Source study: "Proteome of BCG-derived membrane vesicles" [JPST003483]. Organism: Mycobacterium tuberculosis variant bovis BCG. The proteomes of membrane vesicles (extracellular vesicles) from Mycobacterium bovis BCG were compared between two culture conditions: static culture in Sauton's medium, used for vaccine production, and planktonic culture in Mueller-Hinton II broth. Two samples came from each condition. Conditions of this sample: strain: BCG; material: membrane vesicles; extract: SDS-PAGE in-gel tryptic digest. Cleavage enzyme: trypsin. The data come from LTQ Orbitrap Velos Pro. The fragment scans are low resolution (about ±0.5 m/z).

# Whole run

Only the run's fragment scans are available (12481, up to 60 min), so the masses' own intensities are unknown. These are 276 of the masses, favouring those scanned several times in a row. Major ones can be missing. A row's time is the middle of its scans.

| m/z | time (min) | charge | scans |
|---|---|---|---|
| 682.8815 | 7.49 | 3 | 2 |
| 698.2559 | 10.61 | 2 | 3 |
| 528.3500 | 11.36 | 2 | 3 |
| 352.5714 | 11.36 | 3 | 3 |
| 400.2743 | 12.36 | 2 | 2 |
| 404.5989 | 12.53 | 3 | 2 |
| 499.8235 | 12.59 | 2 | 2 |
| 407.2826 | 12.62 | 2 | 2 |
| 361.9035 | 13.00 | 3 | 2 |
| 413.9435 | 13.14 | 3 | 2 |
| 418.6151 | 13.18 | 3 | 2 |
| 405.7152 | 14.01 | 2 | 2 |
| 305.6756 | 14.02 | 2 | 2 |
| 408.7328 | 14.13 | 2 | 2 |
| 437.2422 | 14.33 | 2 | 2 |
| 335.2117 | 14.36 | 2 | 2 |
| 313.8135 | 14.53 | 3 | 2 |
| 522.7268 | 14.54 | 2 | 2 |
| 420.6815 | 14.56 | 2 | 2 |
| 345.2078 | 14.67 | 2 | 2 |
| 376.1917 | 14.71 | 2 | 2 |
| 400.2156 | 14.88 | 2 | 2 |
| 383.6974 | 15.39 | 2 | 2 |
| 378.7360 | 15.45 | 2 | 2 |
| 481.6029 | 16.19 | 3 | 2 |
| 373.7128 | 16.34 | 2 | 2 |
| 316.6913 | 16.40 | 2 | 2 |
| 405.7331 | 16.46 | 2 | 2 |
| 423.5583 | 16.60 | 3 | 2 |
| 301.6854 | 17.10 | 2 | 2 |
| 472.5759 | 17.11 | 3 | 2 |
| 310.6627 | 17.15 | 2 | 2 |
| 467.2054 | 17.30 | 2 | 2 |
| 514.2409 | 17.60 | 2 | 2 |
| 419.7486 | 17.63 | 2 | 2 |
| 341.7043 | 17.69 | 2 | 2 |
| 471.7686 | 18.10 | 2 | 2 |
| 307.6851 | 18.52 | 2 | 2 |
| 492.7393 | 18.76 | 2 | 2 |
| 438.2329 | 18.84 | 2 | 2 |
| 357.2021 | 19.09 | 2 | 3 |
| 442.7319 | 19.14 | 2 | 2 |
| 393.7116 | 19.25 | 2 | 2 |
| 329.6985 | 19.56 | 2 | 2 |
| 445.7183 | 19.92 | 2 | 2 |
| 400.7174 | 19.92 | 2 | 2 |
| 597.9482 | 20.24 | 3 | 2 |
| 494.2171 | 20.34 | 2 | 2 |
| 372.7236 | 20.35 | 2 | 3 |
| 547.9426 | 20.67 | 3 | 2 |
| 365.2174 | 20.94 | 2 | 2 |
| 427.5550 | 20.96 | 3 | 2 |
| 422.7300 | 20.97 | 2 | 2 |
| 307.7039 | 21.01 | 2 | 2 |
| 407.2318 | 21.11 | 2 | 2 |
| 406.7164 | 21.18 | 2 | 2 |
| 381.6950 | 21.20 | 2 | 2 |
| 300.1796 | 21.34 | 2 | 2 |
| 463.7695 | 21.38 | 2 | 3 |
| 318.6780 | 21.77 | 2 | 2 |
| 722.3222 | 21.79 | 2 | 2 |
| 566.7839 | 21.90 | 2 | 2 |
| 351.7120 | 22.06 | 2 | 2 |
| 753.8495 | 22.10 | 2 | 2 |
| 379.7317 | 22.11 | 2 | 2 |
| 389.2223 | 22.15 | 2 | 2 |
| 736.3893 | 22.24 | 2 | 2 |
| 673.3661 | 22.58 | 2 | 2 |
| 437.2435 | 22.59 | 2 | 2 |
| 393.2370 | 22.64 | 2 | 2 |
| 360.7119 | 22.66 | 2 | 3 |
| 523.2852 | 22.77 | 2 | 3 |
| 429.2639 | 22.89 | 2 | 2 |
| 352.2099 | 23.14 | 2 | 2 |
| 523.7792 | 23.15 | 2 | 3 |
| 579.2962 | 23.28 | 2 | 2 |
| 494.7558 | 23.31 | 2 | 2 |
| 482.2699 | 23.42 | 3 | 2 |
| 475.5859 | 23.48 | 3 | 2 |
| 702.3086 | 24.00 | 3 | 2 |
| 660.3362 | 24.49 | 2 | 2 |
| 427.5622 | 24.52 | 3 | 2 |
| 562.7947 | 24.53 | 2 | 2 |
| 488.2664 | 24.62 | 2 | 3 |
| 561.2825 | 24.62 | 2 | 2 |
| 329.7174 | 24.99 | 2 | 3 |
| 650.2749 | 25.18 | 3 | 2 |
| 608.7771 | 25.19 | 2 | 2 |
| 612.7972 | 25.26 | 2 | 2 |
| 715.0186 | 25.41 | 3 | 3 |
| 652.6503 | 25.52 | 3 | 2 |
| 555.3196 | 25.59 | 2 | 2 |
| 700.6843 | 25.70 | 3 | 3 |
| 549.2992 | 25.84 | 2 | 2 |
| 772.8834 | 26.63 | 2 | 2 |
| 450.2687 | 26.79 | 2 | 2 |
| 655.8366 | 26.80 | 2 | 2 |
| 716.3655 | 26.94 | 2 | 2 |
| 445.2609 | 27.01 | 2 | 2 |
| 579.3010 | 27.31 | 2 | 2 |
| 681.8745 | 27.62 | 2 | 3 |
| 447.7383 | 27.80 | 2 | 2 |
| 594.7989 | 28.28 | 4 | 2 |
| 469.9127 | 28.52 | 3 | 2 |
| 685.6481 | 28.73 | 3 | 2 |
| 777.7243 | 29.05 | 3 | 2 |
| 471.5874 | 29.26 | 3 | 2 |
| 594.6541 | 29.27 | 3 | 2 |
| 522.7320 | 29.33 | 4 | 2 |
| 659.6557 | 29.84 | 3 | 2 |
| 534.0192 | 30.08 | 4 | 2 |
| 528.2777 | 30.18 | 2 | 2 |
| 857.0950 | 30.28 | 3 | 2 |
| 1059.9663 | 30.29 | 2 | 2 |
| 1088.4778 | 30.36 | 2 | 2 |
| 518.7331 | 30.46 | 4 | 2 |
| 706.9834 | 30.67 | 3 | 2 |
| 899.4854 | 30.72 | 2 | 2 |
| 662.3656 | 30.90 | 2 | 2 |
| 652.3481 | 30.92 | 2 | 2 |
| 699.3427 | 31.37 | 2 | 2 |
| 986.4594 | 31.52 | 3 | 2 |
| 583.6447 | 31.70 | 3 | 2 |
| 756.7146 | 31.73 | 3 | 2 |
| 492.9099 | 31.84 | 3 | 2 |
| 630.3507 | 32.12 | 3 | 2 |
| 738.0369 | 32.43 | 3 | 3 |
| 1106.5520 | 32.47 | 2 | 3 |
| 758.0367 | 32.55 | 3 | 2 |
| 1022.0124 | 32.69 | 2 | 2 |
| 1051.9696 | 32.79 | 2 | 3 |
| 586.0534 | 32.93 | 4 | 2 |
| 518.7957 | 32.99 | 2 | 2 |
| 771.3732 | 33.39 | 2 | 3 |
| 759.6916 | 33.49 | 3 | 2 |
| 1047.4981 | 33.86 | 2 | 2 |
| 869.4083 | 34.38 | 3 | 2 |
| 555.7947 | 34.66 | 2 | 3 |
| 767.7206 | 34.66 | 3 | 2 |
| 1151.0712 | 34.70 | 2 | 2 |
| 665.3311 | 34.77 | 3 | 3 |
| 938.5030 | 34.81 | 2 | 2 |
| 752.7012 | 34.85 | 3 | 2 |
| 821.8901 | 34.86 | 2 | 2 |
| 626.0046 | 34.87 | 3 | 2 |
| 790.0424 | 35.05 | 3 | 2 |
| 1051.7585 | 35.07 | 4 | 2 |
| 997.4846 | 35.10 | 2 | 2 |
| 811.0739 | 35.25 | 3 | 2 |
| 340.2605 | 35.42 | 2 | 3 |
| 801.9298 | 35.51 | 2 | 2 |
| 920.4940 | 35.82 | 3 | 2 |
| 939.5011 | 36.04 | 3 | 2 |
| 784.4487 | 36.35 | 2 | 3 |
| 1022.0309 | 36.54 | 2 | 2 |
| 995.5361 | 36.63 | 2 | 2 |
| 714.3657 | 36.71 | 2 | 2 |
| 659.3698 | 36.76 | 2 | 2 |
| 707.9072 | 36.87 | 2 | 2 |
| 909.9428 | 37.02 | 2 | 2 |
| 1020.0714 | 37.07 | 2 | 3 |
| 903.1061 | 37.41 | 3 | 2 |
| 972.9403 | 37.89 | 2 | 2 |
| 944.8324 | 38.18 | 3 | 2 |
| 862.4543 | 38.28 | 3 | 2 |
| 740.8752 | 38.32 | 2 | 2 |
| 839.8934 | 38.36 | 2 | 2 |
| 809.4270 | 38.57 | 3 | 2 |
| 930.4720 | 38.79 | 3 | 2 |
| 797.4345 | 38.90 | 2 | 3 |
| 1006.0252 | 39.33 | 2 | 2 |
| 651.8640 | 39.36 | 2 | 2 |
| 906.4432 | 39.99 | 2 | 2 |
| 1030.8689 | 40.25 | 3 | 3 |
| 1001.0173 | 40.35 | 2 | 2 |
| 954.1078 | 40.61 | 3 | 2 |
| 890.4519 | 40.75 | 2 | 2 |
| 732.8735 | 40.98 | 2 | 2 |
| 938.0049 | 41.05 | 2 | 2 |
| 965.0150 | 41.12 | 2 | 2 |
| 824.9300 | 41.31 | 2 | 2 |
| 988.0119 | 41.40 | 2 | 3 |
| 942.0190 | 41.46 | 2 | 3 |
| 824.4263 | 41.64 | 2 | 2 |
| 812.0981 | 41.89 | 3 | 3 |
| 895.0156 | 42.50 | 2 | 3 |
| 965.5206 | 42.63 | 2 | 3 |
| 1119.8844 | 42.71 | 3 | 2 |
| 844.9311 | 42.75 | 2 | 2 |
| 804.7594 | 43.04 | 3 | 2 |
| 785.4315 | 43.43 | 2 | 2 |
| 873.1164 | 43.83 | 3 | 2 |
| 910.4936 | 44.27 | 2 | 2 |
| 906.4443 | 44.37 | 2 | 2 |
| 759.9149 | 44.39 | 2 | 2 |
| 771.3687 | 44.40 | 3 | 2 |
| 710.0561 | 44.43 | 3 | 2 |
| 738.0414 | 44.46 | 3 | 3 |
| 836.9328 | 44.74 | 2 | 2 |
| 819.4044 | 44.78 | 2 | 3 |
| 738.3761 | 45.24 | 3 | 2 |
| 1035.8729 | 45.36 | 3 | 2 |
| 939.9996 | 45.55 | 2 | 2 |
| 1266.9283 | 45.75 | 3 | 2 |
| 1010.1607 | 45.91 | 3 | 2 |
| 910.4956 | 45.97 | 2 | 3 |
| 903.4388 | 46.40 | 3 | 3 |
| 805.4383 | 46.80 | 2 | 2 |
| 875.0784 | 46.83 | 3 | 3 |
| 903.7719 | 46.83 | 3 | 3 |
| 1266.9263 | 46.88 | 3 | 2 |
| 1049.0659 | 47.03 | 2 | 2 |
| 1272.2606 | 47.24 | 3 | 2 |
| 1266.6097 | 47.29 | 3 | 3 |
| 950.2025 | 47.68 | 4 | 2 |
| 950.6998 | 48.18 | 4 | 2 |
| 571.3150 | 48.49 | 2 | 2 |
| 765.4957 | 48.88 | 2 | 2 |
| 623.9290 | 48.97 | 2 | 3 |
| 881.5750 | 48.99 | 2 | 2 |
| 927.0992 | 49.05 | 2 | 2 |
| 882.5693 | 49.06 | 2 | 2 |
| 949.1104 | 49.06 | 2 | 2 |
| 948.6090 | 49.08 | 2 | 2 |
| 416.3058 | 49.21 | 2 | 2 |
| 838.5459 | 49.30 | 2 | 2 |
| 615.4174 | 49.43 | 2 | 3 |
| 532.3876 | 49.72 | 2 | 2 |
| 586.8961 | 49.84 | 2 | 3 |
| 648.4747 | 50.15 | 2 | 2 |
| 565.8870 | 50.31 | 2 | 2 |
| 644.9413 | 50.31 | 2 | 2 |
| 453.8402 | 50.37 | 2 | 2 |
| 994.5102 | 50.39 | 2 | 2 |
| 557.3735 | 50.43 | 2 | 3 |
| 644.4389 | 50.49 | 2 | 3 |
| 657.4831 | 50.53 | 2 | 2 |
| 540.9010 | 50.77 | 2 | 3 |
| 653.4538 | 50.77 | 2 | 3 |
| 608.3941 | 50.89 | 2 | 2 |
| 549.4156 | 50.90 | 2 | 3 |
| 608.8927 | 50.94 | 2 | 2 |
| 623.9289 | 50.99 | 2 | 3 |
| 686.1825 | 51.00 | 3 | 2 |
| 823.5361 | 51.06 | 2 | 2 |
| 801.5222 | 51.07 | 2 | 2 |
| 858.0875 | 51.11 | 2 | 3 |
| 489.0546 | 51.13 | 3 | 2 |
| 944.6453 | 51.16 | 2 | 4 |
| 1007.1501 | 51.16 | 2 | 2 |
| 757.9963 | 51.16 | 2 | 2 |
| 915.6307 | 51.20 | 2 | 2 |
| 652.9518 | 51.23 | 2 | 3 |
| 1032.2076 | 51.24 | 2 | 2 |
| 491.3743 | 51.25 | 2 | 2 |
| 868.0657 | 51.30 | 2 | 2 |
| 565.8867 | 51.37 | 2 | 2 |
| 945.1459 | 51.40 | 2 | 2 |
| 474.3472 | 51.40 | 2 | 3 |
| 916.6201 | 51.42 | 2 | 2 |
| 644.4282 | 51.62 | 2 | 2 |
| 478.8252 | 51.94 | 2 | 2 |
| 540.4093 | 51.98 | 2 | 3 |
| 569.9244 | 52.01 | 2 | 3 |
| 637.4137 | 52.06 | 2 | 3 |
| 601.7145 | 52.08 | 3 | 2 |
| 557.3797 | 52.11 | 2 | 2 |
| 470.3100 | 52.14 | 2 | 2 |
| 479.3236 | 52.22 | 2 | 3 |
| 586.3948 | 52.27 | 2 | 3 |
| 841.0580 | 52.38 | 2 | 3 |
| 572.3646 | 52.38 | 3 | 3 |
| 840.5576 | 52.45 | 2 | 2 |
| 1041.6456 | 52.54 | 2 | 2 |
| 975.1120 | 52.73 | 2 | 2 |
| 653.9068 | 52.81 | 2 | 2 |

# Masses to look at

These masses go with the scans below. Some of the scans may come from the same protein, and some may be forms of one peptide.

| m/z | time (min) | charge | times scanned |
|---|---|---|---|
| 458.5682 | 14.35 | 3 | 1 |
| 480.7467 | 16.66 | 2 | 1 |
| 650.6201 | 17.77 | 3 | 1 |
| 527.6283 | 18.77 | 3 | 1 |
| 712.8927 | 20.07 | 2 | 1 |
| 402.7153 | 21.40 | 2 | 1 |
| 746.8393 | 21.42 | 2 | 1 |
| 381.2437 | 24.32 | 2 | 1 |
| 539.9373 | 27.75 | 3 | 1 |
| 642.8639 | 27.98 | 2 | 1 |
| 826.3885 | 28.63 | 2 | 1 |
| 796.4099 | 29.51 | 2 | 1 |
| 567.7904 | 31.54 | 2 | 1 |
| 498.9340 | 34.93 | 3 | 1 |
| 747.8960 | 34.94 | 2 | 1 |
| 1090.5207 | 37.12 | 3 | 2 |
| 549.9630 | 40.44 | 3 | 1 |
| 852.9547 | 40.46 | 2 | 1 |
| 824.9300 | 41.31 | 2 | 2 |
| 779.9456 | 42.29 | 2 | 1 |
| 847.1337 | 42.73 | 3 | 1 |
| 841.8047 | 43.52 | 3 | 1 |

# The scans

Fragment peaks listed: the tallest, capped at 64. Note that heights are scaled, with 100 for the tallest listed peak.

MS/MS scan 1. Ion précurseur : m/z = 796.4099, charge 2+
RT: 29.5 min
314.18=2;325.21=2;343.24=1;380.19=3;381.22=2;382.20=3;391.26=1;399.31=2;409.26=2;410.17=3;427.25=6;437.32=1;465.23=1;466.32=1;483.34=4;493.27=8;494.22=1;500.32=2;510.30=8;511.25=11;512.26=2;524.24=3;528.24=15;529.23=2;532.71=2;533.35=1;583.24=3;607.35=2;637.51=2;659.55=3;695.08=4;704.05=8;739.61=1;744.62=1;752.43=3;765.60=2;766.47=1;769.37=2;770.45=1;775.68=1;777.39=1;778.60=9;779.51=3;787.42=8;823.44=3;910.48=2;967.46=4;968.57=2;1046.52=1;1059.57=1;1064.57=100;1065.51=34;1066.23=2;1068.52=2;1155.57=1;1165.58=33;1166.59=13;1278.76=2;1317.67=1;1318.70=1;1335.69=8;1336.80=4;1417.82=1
Leading candidate: NAAGLTPGSADLSYVR (0.99)
From: Phospho-N-acetylmuramoyl-pentapeptide-transferase (mraY, P9WMW7)
Peak assignments:
- y10, 1064.57
- y10 M+1, 1065.51
- y11, 1165.58
- b6, 528.24
- y11 M+1, 1166.59
- b6-NH3, 511.25
- p-H2O(2+), 787.42
- y14(2+), 704.05
- b6-H2O, 510.30
- y13, 1335.69
- b5, 427.25
- y9, 967.46
- y13 M+1, 1336.80
- y4, 524.24
- b5-NH3, 410.17
- y6, 752.43
- y11(2+), 583.24
- b6 M+1, 529.23
- y12, 1278.76
- y10(2+), 532.71
- a5, 399.31
- y5, 637.51
- b6-NH3 M+1, 512.26
- y9 M+1, 968.57
- b12, 1068.52
- b9, 769.37
- b13, 1155.57

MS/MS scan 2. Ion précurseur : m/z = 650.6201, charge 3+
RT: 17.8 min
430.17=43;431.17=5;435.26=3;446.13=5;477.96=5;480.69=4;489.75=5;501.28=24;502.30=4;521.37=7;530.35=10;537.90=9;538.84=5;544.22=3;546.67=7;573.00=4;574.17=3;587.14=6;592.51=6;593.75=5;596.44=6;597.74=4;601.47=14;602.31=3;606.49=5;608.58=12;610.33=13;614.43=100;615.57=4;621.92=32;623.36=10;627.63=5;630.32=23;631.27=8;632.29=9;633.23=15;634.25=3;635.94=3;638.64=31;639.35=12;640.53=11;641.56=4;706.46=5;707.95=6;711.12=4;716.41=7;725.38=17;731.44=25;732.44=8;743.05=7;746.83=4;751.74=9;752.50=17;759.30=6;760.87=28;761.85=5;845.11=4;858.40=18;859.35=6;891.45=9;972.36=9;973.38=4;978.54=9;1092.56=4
Leading candidate: SQHM[+15.9949]STAVNSC[+57.0215]TEAPASR (0.99)
From: carbonic anhydrase (DSJ38_13015, A0AB73YL74)
Peak assignments:
- y4, 430.17
- y17(3+), 621.92
- b14(2+), 760.87
- y7, 731.44
- y5, 501.28
- y6, 630.32
- b8, 858.40
- b13(2+), 725.38
- b11-H2O(2+), 601.47
- b11(2+), 610.33
- b10(2+), 530.35
- y8, 891.45
- y10-H2O(2+), 537.90
- b9, 972.36
- y9, 978.54
- y7 M+1, 732.44
- y6 M+1, 631.27
- y11(2+), 596.44
- b8 M+1, 859.35
- b7, 759.30
- b5, 587.14
- y4 M+1, 431.17
- y9(2+), 489.75
- y5 M+1, 502.30
- b9 M+1, 973.38
- y10, 1092.56

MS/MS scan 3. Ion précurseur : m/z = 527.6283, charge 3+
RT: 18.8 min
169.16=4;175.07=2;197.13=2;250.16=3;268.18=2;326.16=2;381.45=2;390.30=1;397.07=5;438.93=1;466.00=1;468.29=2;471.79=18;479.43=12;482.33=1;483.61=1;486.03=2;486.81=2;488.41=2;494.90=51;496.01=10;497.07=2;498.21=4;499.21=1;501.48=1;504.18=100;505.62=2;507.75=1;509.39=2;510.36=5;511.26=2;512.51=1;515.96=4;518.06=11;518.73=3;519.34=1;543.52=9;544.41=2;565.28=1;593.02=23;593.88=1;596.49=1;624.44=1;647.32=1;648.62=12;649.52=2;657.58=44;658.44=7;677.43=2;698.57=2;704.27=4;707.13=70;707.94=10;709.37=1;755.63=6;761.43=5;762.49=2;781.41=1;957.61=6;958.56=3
Leading candidate: APVEVKPVGGEQSKR (0.99)
From: carbonic anhydrase (DSJ38_13015, A0AB73YL74)
Peak assignments:
- y14(3+), 504.18
- y13(2+), 707.13
- y12(2+), 657.58
- y11(2+), 593.02
- y13(3+), 471.79
- y9(2+), 479.43
- y12-H2O(2+), 648.62
- y4, 518.06
- y10(2+), 543.52
- y14(2+), 755.63
- y9, 957.61
- b4, 397.07
- y7, 761.43
- b2, 169.16
- b3-H2O, 250.16
- y9 M+1, 958.56
- y7(2+), 381.45
- b3, 268.18
- y7 M+1, 762.49

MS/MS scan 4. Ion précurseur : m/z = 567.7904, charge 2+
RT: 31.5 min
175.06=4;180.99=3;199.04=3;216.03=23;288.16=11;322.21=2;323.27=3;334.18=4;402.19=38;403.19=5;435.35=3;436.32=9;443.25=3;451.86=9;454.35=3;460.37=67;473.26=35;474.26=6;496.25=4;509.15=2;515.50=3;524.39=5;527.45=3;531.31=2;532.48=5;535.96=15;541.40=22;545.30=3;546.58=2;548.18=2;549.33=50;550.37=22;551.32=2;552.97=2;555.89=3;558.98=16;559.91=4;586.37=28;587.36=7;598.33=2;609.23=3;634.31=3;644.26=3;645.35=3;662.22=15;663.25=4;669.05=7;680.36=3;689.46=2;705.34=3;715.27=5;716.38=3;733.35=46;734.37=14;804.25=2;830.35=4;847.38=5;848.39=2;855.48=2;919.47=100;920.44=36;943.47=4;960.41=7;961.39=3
Leading candidate: SQWM[+15.9949]LANLR (0.99)
From: carbonic anhydrase (DSJ38_13015, A0AB73YL74)
Peak assignments:
- y7, 919.47
- y7(2+), 460.37
- b4, 549.33
- y6, 733.35
- y3 or b3, 402.19
- y7 M+1, 920.44
- y4, 473.26
- y5, 586.37
- b2, 216.03
- b4 M+1, 550.37
- p-H2O(2+), 558.98
- b5, 662.22
- y6 M+1, 734.37
- y2, 288.16
- y5 M+1, 587.36
- b8, 960.41
- y4 M+1, 474.26
- b7, 847.38
- b6-H2O, 715.27
- b5 M+1, 663.25
- b7-NH3, 830.35
- b8-NH3, 943.47
- y1, 175.06
- b2-NH3, 199.04
- a6, 705.34
- b8 M+1, 961.39
- a5, 634.31
- b5-H2O, 644.26
- b7 M+1, 848.39

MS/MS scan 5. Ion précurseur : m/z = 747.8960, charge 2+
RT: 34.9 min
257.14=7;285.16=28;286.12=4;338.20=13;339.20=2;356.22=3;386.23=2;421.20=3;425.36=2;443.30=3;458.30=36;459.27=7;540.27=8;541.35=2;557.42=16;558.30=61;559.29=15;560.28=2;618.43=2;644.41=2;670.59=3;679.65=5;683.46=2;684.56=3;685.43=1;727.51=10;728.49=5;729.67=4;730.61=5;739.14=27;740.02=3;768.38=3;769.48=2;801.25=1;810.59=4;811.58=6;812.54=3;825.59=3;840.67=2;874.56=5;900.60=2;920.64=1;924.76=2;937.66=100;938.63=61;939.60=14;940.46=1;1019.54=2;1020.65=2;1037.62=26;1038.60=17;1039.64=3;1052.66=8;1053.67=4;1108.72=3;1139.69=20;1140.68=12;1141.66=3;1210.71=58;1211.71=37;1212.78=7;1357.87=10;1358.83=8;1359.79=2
Leading candidate: HFASDPIGLVPWR (0.99)
From: carbonic anhydrase (DSJ38_13015, A0AB73YL74)
Peak assignments:
- y8, 937.66
- b5, 558.30
- y11, 1210.71
- y11 M+1, 1211.71
- y3, 458.30
- b2, 285.16
- p-H2O(2+), 739.14
- b10, 1037.62
- y10, 1139.69
- b10 M+1, 1038.60
- y4, 557.42
- b5 M+1, 559.29
- b3-H2O, 338.20
- y10 M+1, 1140.68
- y6, 727.51
- y12, 1357.87
- b5-H2O, 540.27
- y9, 1052.66
- y12 M+1, 1358.83
- y3 M+1, 459.27
- a2, 257.14
- y12(2+), 679.65
- y6 M+1, 728.49
- y9 M+1, 1053.67
- b3, 356.22
- b7, 768.38
- b4, 443.30
- b8, 825.59
- b4-H2O, 425.36
- b5-H2O M+1, 541.35
- b7 M+1, 769.48

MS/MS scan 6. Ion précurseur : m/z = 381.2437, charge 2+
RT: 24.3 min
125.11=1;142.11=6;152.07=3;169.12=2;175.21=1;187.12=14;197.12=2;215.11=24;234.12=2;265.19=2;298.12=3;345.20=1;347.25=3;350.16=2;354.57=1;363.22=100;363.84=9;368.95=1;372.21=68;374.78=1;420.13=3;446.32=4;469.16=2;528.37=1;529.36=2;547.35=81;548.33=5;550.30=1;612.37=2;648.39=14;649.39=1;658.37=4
Leading candidate: LTTVLSK (0.99)
From: carbonic anhydrase (DSJ38_13015, A0AB73YL74)
Peak assignments:
- y5, 547.35
- p-H2O(2+), 372.21
- b2, 215.11
- y6, 648.39
- a2, 187.12
- y5 M+1, 548.33
- y4, 446.32
- y3, 347.25
- b3-H2O, 298.12
- y2, 234.12
- y5-H2O, 529.36
- y6 M+1, 649.39
- b5, 528.37

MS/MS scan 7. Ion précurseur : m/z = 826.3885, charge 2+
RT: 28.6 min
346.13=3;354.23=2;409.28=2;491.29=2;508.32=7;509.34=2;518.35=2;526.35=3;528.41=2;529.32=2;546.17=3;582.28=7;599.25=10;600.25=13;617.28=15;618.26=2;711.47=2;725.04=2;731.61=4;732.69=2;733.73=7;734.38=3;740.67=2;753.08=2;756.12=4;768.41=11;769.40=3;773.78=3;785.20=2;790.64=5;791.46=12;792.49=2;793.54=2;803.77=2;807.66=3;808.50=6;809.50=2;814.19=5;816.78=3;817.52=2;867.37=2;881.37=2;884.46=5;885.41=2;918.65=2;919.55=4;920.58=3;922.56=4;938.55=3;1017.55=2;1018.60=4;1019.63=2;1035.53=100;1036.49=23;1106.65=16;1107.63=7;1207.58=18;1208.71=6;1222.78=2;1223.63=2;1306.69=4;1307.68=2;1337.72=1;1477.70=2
Leading candidate: NAC[+57.0215]VTAPGLGC[+57.0215]YNVR (0.99)
From: Phospho-N-acetylmuramoyl-pentapeptide-transferase (mraY, P9WMW7)
Peak assignments:
- y9, 1035.53
- y9 M+1, 1036.49
- y11, 1207.58
- y10, 1106.65
- b6, 617.28
- b6-NH3, 600.25
- y6, 768.41
- b6-H2O, 599.25
- y10 M+1, 1107.63
- y11 M+1, 1208.71
- b9, 884.46
- y9-NH3, 1018.60
- y12, 1306.69
- b5, 546.17
- b3, 346.13
- y8, 938.55
- y9-H2O, 1017.55
- y5, 711.47
- y7, 881.37
- y12 M+1, 1307.68
- b6 M+1, 618.26
- b9 M+1, 885.41
- y9-NH3 M+1, 1019.63
- b14, 1477.70

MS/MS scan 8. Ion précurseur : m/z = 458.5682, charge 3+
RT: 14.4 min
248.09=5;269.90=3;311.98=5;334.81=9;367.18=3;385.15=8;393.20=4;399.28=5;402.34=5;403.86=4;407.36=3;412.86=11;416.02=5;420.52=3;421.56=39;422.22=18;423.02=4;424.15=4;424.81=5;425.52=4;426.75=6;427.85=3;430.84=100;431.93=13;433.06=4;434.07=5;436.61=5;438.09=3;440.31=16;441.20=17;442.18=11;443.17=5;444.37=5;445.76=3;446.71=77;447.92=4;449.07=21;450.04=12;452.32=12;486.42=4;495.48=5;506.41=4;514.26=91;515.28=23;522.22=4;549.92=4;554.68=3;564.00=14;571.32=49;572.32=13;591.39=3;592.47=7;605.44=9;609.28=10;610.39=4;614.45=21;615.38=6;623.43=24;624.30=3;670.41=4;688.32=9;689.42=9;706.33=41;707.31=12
Leading candidate: IREDGPPSHHTK (0.99)
From: Phospho-N-acetylmuramoyl-pentapeptide-transferase (mraY, P9WMW7)
Peak assignments:
- y8(2+), 430.84
- b4, 514.26
- b5, 571.32
- y6, 706.33
- b4 M+1, 515.28
- b11(2+), 614.45
- b10(2+), 564.00
- b5 M+1, 572.32
- y6 M+1, 707.31
- y5, 609.28
- b11-H2O(2+), 605.44
- b6(2+), 334.81
- y3, 385.15
- b3, 399.28
- y2, 248.09
- y5 M+1, 610.39
- y4, 522.22

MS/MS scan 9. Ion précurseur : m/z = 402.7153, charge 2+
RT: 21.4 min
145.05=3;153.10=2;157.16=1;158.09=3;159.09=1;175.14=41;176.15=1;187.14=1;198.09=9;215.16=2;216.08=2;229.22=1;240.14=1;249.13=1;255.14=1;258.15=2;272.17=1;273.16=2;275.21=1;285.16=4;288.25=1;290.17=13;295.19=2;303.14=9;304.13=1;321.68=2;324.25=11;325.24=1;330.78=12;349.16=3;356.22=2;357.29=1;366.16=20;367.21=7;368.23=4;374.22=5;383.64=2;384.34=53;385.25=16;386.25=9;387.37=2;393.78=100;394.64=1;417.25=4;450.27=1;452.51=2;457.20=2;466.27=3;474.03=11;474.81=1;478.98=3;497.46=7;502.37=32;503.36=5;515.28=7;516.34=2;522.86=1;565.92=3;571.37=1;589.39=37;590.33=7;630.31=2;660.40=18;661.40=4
Leading candidate: GSASVLDR (0.90)
From: carbonic anhydrase (DSJ38_13015, A0AB73YL74)
Peak assignments:
- p-H2O(2+), 393.78
- y1, 175.14
- y5, 589.39
- y4, 502.37
- y6, 660.40
- y2, 290.17
- y6(2+), 330.78
- b3-H2O, 198.09
- b4, 303.14
- y5 M+1, 590.33
- b6, 515.28
- y4 M+1, 503.36
- b4-H2O, 285.16
- y6 M+1, 661.40
- b2, 145.05
- y1-NH3, 158.09
- b7, 630.31
- y5(2+), 295.19
- b6 M+1, 516.34

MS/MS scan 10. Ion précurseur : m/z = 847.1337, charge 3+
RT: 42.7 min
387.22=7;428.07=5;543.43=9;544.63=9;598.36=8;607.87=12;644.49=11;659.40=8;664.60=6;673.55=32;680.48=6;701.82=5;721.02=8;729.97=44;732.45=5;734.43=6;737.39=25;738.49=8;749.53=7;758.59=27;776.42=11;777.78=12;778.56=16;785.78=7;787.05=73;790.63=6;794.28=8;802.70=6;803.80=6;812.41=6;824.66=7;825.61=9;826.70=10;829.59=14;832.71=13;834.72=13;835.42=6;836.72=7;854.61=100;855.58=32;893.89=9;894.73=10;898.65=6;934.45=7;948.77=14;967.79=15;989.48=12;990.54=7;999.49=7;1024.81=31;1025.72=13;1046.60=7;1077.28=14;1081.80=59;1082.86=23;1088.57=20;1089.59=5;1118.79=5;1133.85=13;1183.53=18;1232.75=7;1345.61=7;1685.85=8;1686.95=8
Leading candidate: EM[+15.9949]VGQGSANVVSGLLGGLPITGVIVR (0.99)
From: carbonic anhydrase (DSJ38_13015, A0AB73YL74)
Peak assignments:
- y8, 854.61
- b17(2+), 787.05
- y11, 1081.80
- b15(2+), 729.97
- b14(2+), 673.55
- y8 M+1, 855.58
- y10, 1024.81
- b16(2+), 758.59
- b11, 1088.57
- b25(2+), 1183.53
- y9, 967.79
- b20(2+), 948.77
- b23(2+), 1077.28
- b24(2+), 1133.85
- b18-H2O(2+), 834.72
- y10 M+1, 1025.72
- b10, 989.48
- b13-H2O(2+), 607.87
- y6, 644.49
- b8, 776.42
- y5, 543.43
- y17(2+), 825.61
- b15-H2O(2+), 721.02
- b18, 1685.85
- b18 M+1, 1686.95
- y3, 387.22
- b14, 1345.61
- b10 M+1, 990.54
- b13, 1232.75
- y8-H2O, 836.72
- b16-H2O(2+), 749.53
- b14-H2O(2+), 664.60
- b11 M+1, 1089.59
- y8(2+), 428.07

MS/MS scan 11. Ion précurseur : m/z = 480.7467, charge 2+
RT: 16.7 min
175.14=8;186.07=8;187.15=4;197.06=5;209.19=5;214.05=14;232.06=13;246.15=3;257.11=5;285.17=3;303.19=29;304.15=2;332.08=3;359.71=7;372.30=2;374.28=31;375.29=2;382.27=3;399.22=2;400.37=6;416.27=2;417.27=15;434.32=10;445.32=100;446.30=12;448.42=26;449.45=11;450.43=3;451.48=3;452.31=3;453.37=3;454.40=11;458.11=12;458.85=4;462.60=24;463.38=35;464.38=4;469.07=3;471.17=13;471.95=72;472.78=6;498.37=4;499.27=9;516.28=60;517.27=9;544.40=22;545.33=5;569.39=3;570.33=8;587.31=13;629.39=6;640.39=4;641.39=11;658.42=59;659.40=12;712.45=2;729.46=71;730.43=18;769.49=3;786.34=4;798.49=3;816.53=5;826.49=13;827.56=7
Leading candidate: [+57.0215]-SSANVAAGAR (0.75)
From: carbonic anhydrase (DSJ38_13015, A0AB73YL74), if the peptide is right
Peak assignments:
- y5, 445.32
- p-H2O(2+), 471.95
- y8, 729.46
- b5, 516.28
- y7, 658.42
- y4, 374.28
- b3 or y3, 303.19
- y6, 544.40
- y8 M+1, 730.43
- b4, 417.27
- b2-H2O, 214.05
- b6, 587.31
- b2, 232.06
- y7 M+1, 659.40
- y5 M+1, 446.30
- b7-NH3 or y7-NH3, 641.39
- b5-NH3, 499.27
- b5 M+1, 517.27
- b6-NH3, 570.33
- y1, 175.14
- y6 M+1, 545.33
- y9, 816.53
- b9, 786.34
- b5-H2O, 498.37
- y2, 246.15
- b9-NH3, 769.49
- b6-H2O, 569.39
- y9-H2O, 798.49
- b4-H2O, 399.22
- y4 M+1, 375.29
- y8-NH3, 712.45

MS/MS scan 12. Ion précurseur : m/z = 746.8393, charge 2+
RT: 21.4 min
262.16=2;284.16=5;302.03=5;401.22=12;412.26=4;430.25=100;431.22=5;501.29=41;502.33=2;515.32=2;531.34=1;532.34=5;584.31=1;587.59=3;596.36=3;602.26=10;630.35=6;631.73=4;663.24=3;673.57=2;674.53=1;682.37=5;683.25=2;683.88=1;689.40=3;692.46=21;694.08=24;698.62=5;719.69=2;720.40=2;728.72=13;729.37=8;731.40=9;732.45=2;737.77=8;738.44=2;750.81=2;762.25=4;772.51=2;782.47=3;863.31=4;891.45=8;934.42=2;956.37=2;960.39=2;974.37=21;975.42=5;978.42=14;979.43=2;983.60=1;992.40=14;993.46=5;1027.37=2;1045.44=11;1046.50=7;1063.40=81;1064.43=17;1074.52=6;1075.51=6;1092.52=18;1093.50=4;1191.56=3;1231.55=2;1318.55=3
Compared with scan 2, this peptide measures about 457.17 Da lighter. The peaks in common include that scan's y4, y5, y6, y7, y8, y9, y10 and y11(2+). Shifted by that mass: scan 2's b7 to 302.03 (b3 here), b8 to 401.22 (b4 here), b9 to 515.32 (b5 here).
Leading candidate: [+42.0106]-STAVNSC[+57.0215]TEAPASR (0.99)
From: carbonic anhydrase (DSJ38_13015, A0AB73YL74)
Peak assignments:
- y4, 430.25
- b10, 1063.40
- y5, 501.29
- b9-H2O, 974.37
- y10, 1092.52
- b10 M+1, 1064.43
- y9, 978.42
- b9, 992.40
- b4, 401.22
- b10-H2O, 1045.44
- b6, 602.26
- y7, 731.40
- p-H2O(2+), 737.77
- y8, 891.45
- y6, 630.35
- y10-NH3, 1075.51
- y10-H2O, 1074.52
- b3, 302.03
- y13(2+), 682.37
- b3-H2O, 284.16
- y4 M+1, 431.22
- b9 M+1, 993.46
- b7, 762.25
- y12(2+), 631.73
- y10 M+1, 1093.50
- b8, 863.31
- y4-H2O, 412.26
- y11, 1191.56
- b13, 1318.55
- y11(2+), 596.36
- b5, 515.32
- y7 M+1, 732.45
- y9 M+1, 979.43
- b12, 1231.55
- y9-H2O, 960.39
- y2, 262.16
- y5 M+1, 502.33
- b6-H2O, 584.31

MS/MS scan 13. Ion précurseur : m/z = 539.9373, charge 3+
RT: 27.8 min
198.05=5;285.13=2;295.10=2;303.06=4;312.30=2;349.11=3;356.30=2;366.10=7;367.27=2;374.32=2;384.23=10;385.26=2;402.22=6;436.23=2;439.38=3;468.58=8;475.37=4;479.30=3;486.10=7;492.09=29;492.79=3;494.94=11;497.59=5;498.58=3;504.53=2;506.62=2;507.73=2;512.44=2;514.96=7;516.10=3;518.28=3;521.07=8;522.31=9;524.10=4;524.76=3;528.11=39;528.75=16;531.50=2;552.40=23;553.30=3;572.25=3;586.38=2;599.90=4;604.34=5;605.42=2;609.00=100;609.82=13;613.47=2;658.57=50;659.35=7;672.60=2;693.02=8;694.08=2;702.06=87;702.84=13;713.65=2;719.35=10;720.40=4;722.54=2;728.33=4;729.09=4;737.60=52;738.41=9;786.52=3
Compared with scan 9, this peptide measures about 813.37 Da heavier. Recurring here: scan 9's b4. Shifted by that mass, divided by the ion's charge: that scan's y5(2+) to 702.06 (y11(2+) here), y6(2+) to 737.60 (y12(2+) here).
Leading candidate: GSASVLDRIDEYHR (0.99)
From: carbonic anhydrase (DSJ38_13015, A0AB73YL74)
Peak assignments:
- y9(2+), 609.00
- y11(2+), 702.06
- y12(2+), 737.60
- y10(2+), 658.57
- y12(3+), 492.09
- y8(2+), 552.40
- y7(2+), 494.94
- y5, 719.35
- b5-H2O, 384.23
- y11-H2O(2+), 693.02
- b5, 402.22
- y4, 604.34
- b4, 303.06
- y3, 475.37
- y5 M+1, 720.40
- b8, 786.52
- y4 M+1, 605.42
- b4-H2O, 285.13
- b5-H2O M+1, 385.26

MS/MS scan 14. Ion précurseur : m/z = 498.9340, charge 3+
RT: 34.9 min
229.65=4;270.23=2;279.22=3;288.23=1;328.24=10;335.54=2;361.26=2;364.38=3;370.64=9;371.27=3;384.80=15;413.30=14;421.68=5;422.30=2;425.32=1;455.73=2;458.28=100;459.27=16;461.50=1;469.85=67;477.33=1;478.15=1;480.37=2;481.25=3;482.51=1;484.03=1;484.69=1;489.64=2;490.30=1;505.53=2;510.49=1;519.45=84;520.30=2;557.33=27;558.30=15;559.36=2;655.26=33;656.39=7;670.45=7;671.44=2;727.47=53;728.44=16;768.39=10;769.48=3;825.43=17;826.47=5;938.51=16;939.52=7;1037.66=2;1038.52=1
Same neutral mass as scan 5, at another charge and at about the same time. The peaks in common include scan 5's b7, b8, b10, y3, y4 and y6.
Leading candidate: HFASDPIGLVPWR (0.99)
From: carbonic anhydrase (DSJ38_13015, A0AB73YL74)
Peak assignments:
- y3, 458.28
- b10(2+), 519.45
- y6, 727.47
- b6, 655.26
- y4, 557.33
- b8, 825.43
- y3 M+1, 459.27
- b9, 938.51
- y6 M+1, 728.44
- b7(2+), 384.80
- b8(2+), 413.30
- b7, 768.39
- a3 or b6(2+), 328.24
- b9 M+1, 939.52
- y5, 670.45
- b6 M+1, 656.39
- b8 M+1, 826.47
- y3(2+), 229.65
- y6(2+), 364.38
- b7 M+1, 769.48
- y4(2+), 279.22
- b10, 1037.66
- y5 M+1, 671.44
- y2, 361.26
- b10 M+1, 1038.52

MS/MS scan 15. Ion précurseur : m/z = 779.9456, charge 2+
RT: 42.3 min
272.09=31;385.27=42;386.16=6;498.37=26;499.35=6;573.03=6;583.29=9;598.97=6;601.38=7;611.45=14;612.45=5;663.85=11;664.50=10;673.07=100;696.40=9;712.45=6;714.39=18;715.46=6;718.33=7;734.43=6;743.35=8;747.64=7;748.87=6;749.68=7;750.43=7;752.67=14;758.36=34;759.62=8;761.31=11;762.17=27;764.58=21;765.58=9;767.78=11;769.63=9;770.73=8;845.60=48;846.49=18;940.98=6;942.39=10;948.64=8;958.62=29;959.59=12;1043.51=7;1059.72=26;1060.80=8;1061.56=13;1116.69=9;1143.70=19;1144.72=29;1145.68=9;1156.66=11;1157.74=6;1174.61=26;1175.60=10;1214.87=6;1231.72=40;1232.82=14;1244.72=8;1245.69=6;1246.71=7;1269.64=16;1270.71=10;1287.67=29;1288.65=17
Leading candidate: VDIDGTLSFLLLPR (0.99)
From: carbonic anhydrase (DSJ38_13015, A0AB73YL74)
Peak assignments:
- y12(2+), 673.07
- y7, 845.60
- y3, 385.27
- y11, 1231.72
- y6, 758.36
- y2, 272.09
- b12, 1287.67
- y8, 958.62
- b11, 1174.61
- y9, 1059.72
- y4, 498.37
- y7 M+1, 846.49
- b7, 714.39
- b12 M+1, 1288.65
- b12-H2O, 1269.64
- y11 M+1, 1232.82
- y5, 611.45
- b10, 1061.56
- y8 M+1, 959.59
- b11-H2O, 1156.66
- b11 M+1, 1175.60
- b12-H2O M+1, 1270.71
- y10, 1116.69
- b7-H2O, 696.40
- b6-H2O, 583.29
- y9 M+1, 1060.80
- b9, 948.64
- b10-H2O, 1043.51
- b6, 601.38
- y4 M+1, 499.35
- b11-H2O M+1, 1157.74
- b7 M+1, 715.46
- y3 M+1, 386.16
- y5 M+1, 612.45

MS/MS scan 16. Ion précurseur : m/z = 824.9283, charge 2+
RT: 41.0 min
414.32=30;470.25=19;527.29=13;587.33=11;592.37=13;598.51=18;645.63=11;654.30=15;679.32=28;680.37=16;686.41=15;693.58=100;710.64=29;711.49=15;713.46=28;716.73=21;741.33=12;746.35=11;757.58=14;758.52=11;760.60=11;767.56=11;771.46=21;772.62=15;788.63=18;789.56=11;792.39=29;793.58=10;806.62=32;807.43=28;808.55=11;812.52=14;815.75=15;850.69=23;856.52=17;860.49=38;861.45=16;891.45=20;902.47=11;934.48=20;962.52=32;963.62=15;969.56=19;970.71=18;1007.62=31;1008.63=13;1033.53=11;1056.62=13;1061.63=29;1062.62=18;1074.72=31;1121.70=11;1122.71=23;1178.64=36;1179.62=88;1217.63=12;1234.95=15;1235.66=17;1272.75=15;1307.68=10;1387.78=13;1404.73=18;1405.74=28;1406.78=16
Leading candidate: IDLQGN[+0.9840]FFDAIGLPK (0.70); or IDLQ[+0.9840]GNFFDAIGLPK (0.20)
The site of the modification is ambiguous.
From: carbonic anhydrase (DSJ38_13015, A0AB73YL74)
Peak assignments under the best match:
- y11, 1179.62
- y8, 860.49
- y9, 1007.62
- y4, 414.32
- y7, 713.46
- b13, 1405.74
- y10, 1122.71
- b7-H2O, 771.46
- b4, 470.25
- y6, 598.51
- b11, 1235.66
- b13 M+1, 1406.78
- y8 M+1, 861.45
- b5, 527.29
- y9 M+1, 1008.63
- b13-H2O, 1387.78
- b11-H2O, 1217.63
- b9-H2O, 1033.53
- y12, 1307.68

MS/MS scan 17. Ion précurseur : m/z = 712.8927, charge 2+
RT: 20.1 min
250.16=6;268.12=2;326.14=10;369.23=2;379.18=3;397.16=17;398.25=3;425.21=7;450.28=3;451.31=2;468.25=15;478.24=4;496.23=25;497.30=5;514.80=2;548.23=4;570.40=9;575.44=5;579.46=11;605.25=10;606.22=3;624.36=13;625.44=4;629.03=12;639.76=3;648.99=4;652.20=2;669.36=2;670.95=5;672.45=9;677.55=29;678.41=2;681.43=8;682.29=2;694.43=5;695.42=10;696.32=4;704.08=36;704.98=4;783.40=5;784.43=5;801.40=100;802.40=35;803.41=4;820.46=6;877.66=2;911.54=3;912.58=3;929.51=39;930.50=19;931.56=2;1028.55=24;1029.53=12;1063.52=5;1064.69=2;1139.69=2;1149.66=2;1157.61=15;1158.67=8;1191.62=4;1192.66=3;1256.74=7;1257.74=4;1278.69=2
Compared with scan 3, the neutral mass is about 156.09 Da lighter. Recurring here: scan 3's b3 and b4. Moved by the same mass, divided by the ion's charge: scan 3's y7 to 605.25 (y6 here), y9 to 801.40 (y8 here), y11(2+) to 514.80 (y10(2+) here), y12(2+) to 579.46 (y11(2+) here), y13(2+) to 629.03 (y12(2+) here).
Leading candidate: APVEVKPVGGEQSK (0.99)
From: carbonic anhydrase (DSJ38_13015, A0AB73YL74)
Peak assignments:
- y8, 801.40
- y9, 929.51
- p-H2O(2+), 704.08
- y8 M+1, 802.40
- y13(2+), 677.55
- b5, 496.23
- y10, 1028.55
- y9 M+1, 930.50
- b4, 397.16
- y11, 1157.61
- a5, 468.25
- b6, 624.36
- y10 M+1, 1029.53
- y12(2+), 629.03
- y11(2+), 579.46
- y6, 605.25
- y11-H2O(2+), 570.40
- y11 M+1, 1158.67
- y12, 1256.74
- b8, 820.46
- b3-H2O, 250.16
- b5 M+1, 497.30
- y8-NH3, 784.43
- b11, 1063.52
- y8-H2O, 783.40
- b12, 1191.62
- b6 M+1, 625.44
- y5, 548.23
- y12 M+1, 1257.74
- b5-H2O, 478.24
- y9-H2O, 911.54
- b12 M+1, 1192.66
- b4-H2O, 379.18
- b4 M+1, 398.25
- y6 M+1, 606.22
- y9-H2O M+1, 912.58
- b13, 1278.69
- b3, 268.12
- b11 M+1, 1064.69
- y10(2+), 514.80
- a4, 369.23

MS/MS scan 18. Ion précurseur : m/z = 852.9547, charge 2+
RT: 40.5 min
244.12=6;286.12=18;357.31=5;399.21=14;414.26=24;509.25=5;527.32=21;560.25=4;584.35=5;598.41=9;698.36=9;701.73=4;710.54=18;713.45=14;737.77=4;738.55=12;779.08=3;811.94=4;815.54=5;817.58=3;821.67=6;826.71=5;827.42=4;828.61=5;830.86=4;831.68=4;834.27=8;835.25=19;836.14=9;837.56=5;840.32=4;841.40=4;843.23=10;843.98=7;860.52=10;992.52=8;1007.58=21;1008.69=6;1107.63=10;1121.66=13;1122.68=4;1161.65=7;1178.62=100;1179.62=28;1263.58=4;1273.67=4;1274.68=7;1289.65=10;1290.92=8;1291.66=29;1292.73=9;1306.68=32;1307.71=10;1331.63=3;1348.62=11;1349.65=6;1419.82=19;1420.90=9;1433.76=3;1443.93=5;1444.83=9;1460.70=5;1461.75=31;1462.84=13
Leading candidate: [+57.0215]-IDLQGNFFDAIGLPK (0.65); or ID[+57.0215]LQGNFFDAIGLPK (0.05)
The site of the modification is ambiguous.
From: carbonic anhydrase (DSJ38_13015, A0AB73YL74), if the peptide is right
Peak assignments under the best match:
- y11, 1178.62
- y12, 1306.68
- b13, 1461.75
- b11, 1291.66
- y11 M+1, 1179.62
- y4, 414.26
- y9, 1007.58
- b4 or y5, 527.32
- y13, 1419.82
- b2, 286.12
- y13(2+), 710.54
- y7, 713.45
- b3, 399.21
- y10, 1121.66
- b13 M+1, 1462.84
- b12, 1348.62
- y12 M+1, 1307.71
- y8, 860.52
- y12-NH3, 1289.65
- b9, 1107.63
- y6, 598.41
- y13 M+1, 1420.90
- b6, 698.36
- b11 M+1, 1292.73
- b8, 992.52
- b11-NH3, 1274.68
- p-H2O(2+), 843.98
- y2, 244.12
- y9 M+1, 1008.69
- b12 M+1, 1349.65
- b5, 584.35
- b4-H2O, 509.25
- y3, 357.31
- b7-H2O, 827.42
- y10 M+1, 1122.68
- a11, 1263.58
- b11-H2O, 1273.67
- a13, 1433.76
- b12-NH3, 1331.63

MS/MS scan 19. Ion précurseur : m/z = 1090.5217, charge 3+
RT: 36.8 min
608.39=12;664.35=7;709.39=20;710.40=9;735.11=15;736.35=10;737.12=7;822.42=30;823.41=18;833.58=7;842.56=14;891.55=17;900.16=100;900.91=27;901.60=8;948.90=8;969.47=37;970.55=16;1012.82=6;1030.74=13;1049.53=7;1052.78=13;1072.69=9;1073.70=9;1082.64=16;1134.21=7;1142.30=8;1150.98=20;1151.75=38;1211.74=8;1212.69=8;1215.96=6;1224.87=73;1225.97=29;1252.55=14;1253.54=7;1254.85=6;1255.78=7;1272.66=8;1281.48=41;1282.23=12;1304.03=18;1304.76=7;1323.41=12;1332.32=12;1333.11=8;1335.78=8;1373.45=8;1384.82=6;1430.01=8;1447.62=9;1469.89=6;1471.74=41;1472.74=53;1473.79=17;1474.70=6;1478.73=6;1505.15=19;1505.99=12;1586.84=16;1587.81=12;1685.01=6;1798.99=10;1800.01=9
Leading candidate: N[+0.9840]GAAVLHPHIAGLTDSQDPYELFLTC[+57.0215]ADSR (0.55)
From: carbonic anhydrase (DSJ38_13015, A0AB73YL74), if the peptide is right
Peak assignments:
- b18(2+), 900.16
- b23(2+), 1224.87
- y12, 1471.74
- b24(2+), 1281.48
- y8, 969.47
- y7, 822.42
- y6, 709.39
- b22(2+), 1150.98
- y7 M+1, 823.41
- y23(2+), 1304.03
- b11 or y9, 1082.64
- y8 M+1, 970.55
- y13, 1586.84
- b15(2+), 735.11
- b17(2+), 842.56
- y13 M+1, 1587.81
- y5, 608.39
- b18, 1798.99
- b18 M+1, 1800.01
- b27(2+), 1447.62
- y6 M+1, 710.40
- b14-H2O, 1335.78
- y15(2+), 901.60
- b22-H2O(2+), 1142.30
- y10, 1211.74
- b7, 664.35
- b17-H2O(2+), 833.58

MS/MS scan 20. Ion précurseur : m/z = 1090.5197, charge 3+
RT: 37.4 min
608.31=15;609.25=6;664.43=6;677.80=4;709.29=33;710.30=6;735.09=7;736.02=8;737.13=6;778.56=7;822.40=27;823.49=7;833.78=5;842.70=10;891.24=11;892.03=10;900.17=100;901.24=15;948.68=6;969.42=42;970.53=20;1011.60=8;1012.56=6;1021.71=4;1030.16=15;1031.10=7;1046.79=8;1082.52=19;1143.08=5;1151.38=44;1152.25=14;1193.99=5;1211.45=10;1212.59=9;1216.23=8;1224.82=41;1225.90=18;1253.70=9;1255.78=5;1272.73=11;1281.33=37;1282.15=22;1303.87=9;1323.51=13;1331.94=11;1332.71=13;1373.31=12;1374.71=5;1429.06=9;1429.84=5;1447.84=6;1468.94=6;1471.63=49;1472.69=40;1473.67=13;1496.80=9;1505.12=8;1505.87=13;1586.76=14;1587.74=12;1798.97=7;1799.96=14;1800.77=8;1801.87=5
Leading candidate: N[+0.9840]GAAVLHPHIAGLTDSQDPYELFLTC[+57.0215]ADSR (0.75)
From: carbonic anhydrase (DSJ38_13015, A0AB73YL74), if the peptide is right
Peak assignments:
- b18(2+), 900.17
- y12, 1471.63
- b22(2+), 1151.38
- y8, 969.42
- b23(2+), 1224.82
- y12 M+1, 1472.69
- b24(2+), 1281.33
- y6, 709.29
- y7, 822.40
- y8 M+1, 970.53
- y9 or b11, 1082.52
- b20(2+), 1030.16
- y5, 608.31
- y13, 1586.76
- y13 M+1, 1587.74
- b25(2+), 1331.94
- y10, 1211.45
- b17(2+), 842.70
- y10 M+1, 1212.59
- y25(2+), 1429.06
- y23(2+), 1303.87
- b10, 1011.60
- b18, 1798.97
- b15(2+), 735.09
- y7 M+1, 823.49
- b16(2+), 778.56
- b19(2+), 948.68
- y5 M+1, 609.25
- y6 M+1, 710.30
- b10 M+1, 1012.56
- b7, 664.43
- y11, 1374.71

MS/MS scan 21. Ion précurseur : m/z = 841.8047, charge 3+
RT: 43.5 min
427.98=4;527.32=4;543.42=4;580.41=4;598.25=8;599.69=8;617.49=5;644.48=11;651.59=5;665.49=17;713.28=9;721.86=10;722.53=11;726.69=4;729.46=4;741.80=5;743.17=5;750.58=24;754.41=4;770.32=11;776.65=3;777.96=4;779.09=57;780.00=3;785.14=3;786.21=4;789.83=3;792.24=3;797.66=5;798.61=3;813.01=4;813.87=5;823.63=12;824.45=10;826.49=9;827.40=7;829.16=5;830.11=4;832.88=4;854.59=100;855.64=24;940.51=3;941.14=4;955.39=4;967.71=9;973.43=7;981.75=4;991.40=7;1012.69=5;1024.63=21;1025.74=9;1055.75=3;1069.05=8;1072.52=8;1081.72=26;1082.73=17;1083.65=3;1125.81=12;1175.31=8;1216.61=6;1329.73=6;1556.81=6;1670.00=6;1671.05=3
Against scan 10, this peptide measures about 15.99 Da lighter. The peaks in common include that scan's y5, y6, y8, y8(2+), y9, y10 and y11. Moved by the same mass, divided by the ion's charge: that scan's b10 to 973.43, b11 to 1072.52, b13 to 1216.61, b14 to 1329.73, b14(2+) to 665.49.
Leading candidate: EMVGQGSANVVSGLLGGLPITGVIVR (0.90)
From: carbonic anhydrase (DSJ38_13015, A0AB73YL74)
Peak assignments:
- y8, 854.59
- b17(2+), 779.09
- y11, 1081.72
- y8 M+1, 855.64
- b16(2+), 750.58
- y10, 1024.63
- b14(2+), 665.49
- b24(2+), 1125.81
- y6, 644.48
- b15(2+), 721.86
- y9, 967.71
- y10 M+1, 1025.74
- b18-H2O(2+), 826.49
- b11, 1072.52
- y12(2+), 598.25
- b23(2+), 1069.05
- b25(2+), 1175.31
- b10, 973.43
- b14, 1329.73
- b18, 1670.00
- b13, 1216.61
- b17, 1556.81
- b5-H2O, 527.32
- b10-H2O, 955.39
- y5, 543.42
- y8(2+), 427.98
- y15(2+), 726.69
- b20(2+), 940.51
- b18 M+1, 1671.05

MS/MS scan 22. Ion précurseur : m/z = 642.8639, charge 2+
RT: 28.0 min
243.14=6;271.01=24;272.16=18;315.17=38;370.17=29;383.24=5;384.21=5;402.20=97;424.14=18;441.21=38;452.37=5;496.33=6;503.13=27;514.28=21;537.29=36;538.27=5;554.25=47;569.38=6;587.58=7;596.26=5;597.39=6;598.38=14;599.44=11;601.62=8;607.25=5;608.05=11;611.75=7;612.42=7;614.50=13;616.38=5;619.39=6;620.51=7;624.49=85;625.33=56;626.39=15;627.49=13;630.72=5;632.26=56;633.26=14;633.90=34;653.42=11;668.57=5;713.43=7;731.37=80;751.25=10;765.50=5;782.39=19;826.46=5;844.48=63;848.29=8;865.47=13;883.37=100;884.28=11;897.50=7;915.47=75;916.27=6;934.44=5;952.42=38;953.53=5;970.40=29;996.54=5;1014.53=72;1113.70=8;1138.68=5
Leading candidate: [+57.0215]-GGVVAIVETSPAK (0.70)
From: carbonic anhydrase (DSJ38_13015, A0AB73YL74), if the peptide is right
Peak assignments:
- b9, 883.37
- y4, 402.20
- y7, 731.37
- y9, 915.47
- y10, 1014.53
- y8, 844.48
- y6, 632.26
- b6, 554.25
- y3, 315.17
- b5, 441.21
- b10-H2O, 952.42
- p-H2O(2+), 633.90
- b4, 370.17
- b10, 970.40
- y5, 503.13
- b3, 271.01
- b8, 782.39
- b5-NH3, 424.14
- y6 M+1, 633.26
- b9-H2O, 865.47
- b7, 653.42
- b9 M+1, 884.28
- y11, 1113.70
- y7-H2O, 713.43
- y9-H2O, 897.50
- a3, 243.14
- y4-H2O, 384.21
- b12, 1138.68
- y8-H2O, 826.46
- y10-H2O, 996.54
- b10-H2O M+1, 953.53

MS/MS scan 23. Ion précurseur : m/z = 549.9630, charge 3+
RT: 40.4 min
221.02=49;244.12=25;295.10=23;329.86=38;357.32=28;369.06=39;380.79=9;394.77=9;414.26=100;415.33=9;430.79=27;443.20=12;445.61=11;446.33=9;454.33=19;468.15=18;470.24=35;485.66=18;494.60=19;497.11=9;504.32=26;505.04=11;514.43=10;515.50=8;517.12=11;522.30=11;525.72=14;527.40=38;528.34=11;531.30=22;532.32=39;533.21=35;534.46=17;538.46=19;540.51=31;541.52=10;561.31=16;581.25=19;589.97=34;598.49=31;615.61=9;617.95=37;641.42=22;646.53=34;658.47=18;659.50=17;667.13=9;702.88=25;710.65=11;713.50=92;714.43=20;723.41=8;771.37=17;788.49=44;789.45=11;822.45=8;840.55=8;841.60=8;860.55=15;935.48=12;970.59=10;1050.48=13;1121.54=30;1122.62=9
Leading candidate: IDLQGNFFDAIGLPK (0.99)
From: carbonic anhydrase (DSJ38_13015, A0AB73YL74)
Peak assignments:
- y4, 414.26
- y7, 713.50
- b7, 788.49
- y5, 527.40
- b11(2+), 617.95
- b4, 470.24
- b12(2+), 646.53
- y11(2+), 589.97
- y6, 598.49
- b10, 1121.54
- y3, 357.32
- y8(2+), 430.79
- y9(2+), 504.32
- y2, 244.12
- b13(2+), 702.88
- b6, 641.42
- y7 M+1, 714.43
- b10(2+) or y10(2+), 561.31
- y8, 860.55
- b9(2+), 525.72
- b9, 1050.48
- b8, 935.48
- y13(2+), 710.65
- b7 M+1, 789.45
- y5 M+1, 528.34
- b7(2+), 394.77
- y4 M+1, 415.33
- b10 M+1, 1122.62

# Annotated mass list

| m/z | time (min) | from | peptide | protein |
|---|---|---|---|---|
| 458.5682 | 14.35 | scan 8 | IREDGPPSHHTK | mraY |
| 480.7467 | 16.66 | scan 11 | [+57.0215]-SSANVAAGAR (uncertain) | carbonic anhydrase (A0AB73YL74), if the peptide is right |
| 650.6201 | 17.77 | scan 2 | SQHM[+15.9949]STAVNSC[+57.0215]TEAPASR | carbonic anhydrase (A0AB73YL74) |
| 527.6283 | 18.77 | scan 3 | APVEVKPVGGEQSKR | carbonic anhydrase (A0AB73YL74) |
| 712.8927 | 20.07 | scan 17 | APVEVKPVGGEQSK | carbonic anhydrase (A0AB73YL74) |
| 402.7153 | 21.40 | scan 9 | GSASVLDR | carbonic anhydrase (A0AB73YL74) |
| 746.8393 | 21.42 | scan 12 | [+42.0106]-STAVNSC[+57.0215]TEAPASR | carbonic anhydrase (A0AB73YL74) |
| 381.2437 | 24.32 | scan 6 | LTTVLSK | carbonic anhydrase (A0AB73YL74) |
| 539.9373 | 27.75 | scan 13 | GSASVLDRIDEYHR | carbonic anhydrase (A0AB73YL74) |
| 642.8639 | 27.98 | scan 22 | [+57.0215]-GGVVAIVETSPAK (uncertain) | carbonic anhydrase (A0AB73YL74), if the peptide is right |
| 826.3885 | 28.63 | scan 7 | NAC[+57.0215]VTAPGLGC[+57.0215]YNVR | mraY |
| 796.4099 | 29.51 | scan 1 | NAAGLTPGSADLSYVR | mraY |
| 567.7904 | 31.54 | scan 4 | SQWM[+15.9949]LANLR | carbonic anhydrase (A0AB73YL74) |
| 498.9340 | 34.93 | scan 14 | HFASDPIGLVPWR | carbonic anhydrase (A0AB73YL74) |
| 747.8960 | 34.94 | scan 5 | HFASDPIGLVPWR | carbonic anhydrase (A0AB73YL74) |
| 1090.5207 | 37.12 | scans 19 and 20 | N[+0.9840]GAAVLHPHIAGLTDSQDPYELFLTC[+57.0215]ADSR (uncertain) | carbonic anhydrase (A0AB73YL74), if the peptide is right |
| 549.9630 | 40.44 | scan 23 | IDLQGNFFDAIGLPK | carbonic anhydrase (A0AB73YL74) |
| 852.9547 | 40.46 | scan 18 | [+57.0215]-IDLQGNFFDAIGLPK (uncertain) | carbonic anhydrase (A0AB73YL74), if the peptide is right |
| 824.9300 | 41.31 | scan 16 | IDLQGN[+0.9840]FFDAIGLPK (site uncertain) | carbonic anhydrase (A0AB73YL74) |
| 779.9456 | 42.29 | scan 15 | VDIDGTLSFLLLPR | carbonic anhydrase (A0AB73YL74) |
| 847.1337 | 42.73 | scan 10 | EM[+15.9949]VGQGSANVVSGLLGGLPITGVIVR | carbonic anhydrase (A0AB73YL74) |
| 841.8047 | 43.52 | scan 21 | EMVGQGSANVVSGLLGGLPITGVIVR | carbonic anhydrase (A0AB73YL74) |

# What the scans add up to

- Scans 1, 7 and 8: 3 peptides of Phospho-N-acetylmuramoyl-pentapeptide-transferase (mraY, P9WMW7). These scans cover residues 35-46, 139-154 and 212-226 of its 359 residues.
- Scans 2, 3, 4, 5, 6, 9, 10, 12, 13, 14, 15, 16, 17, 21 and 23: 12 peptides of carbonic anhydrase (DSJ38_13015, A0AB73YL74). These scans cover residues 6-32, 232-246, 300-325, 429-443, 446-466, 525-537 and 545-558 of its 764 residues. Scans 11, 18, 19, 20 and 22 may belong here too.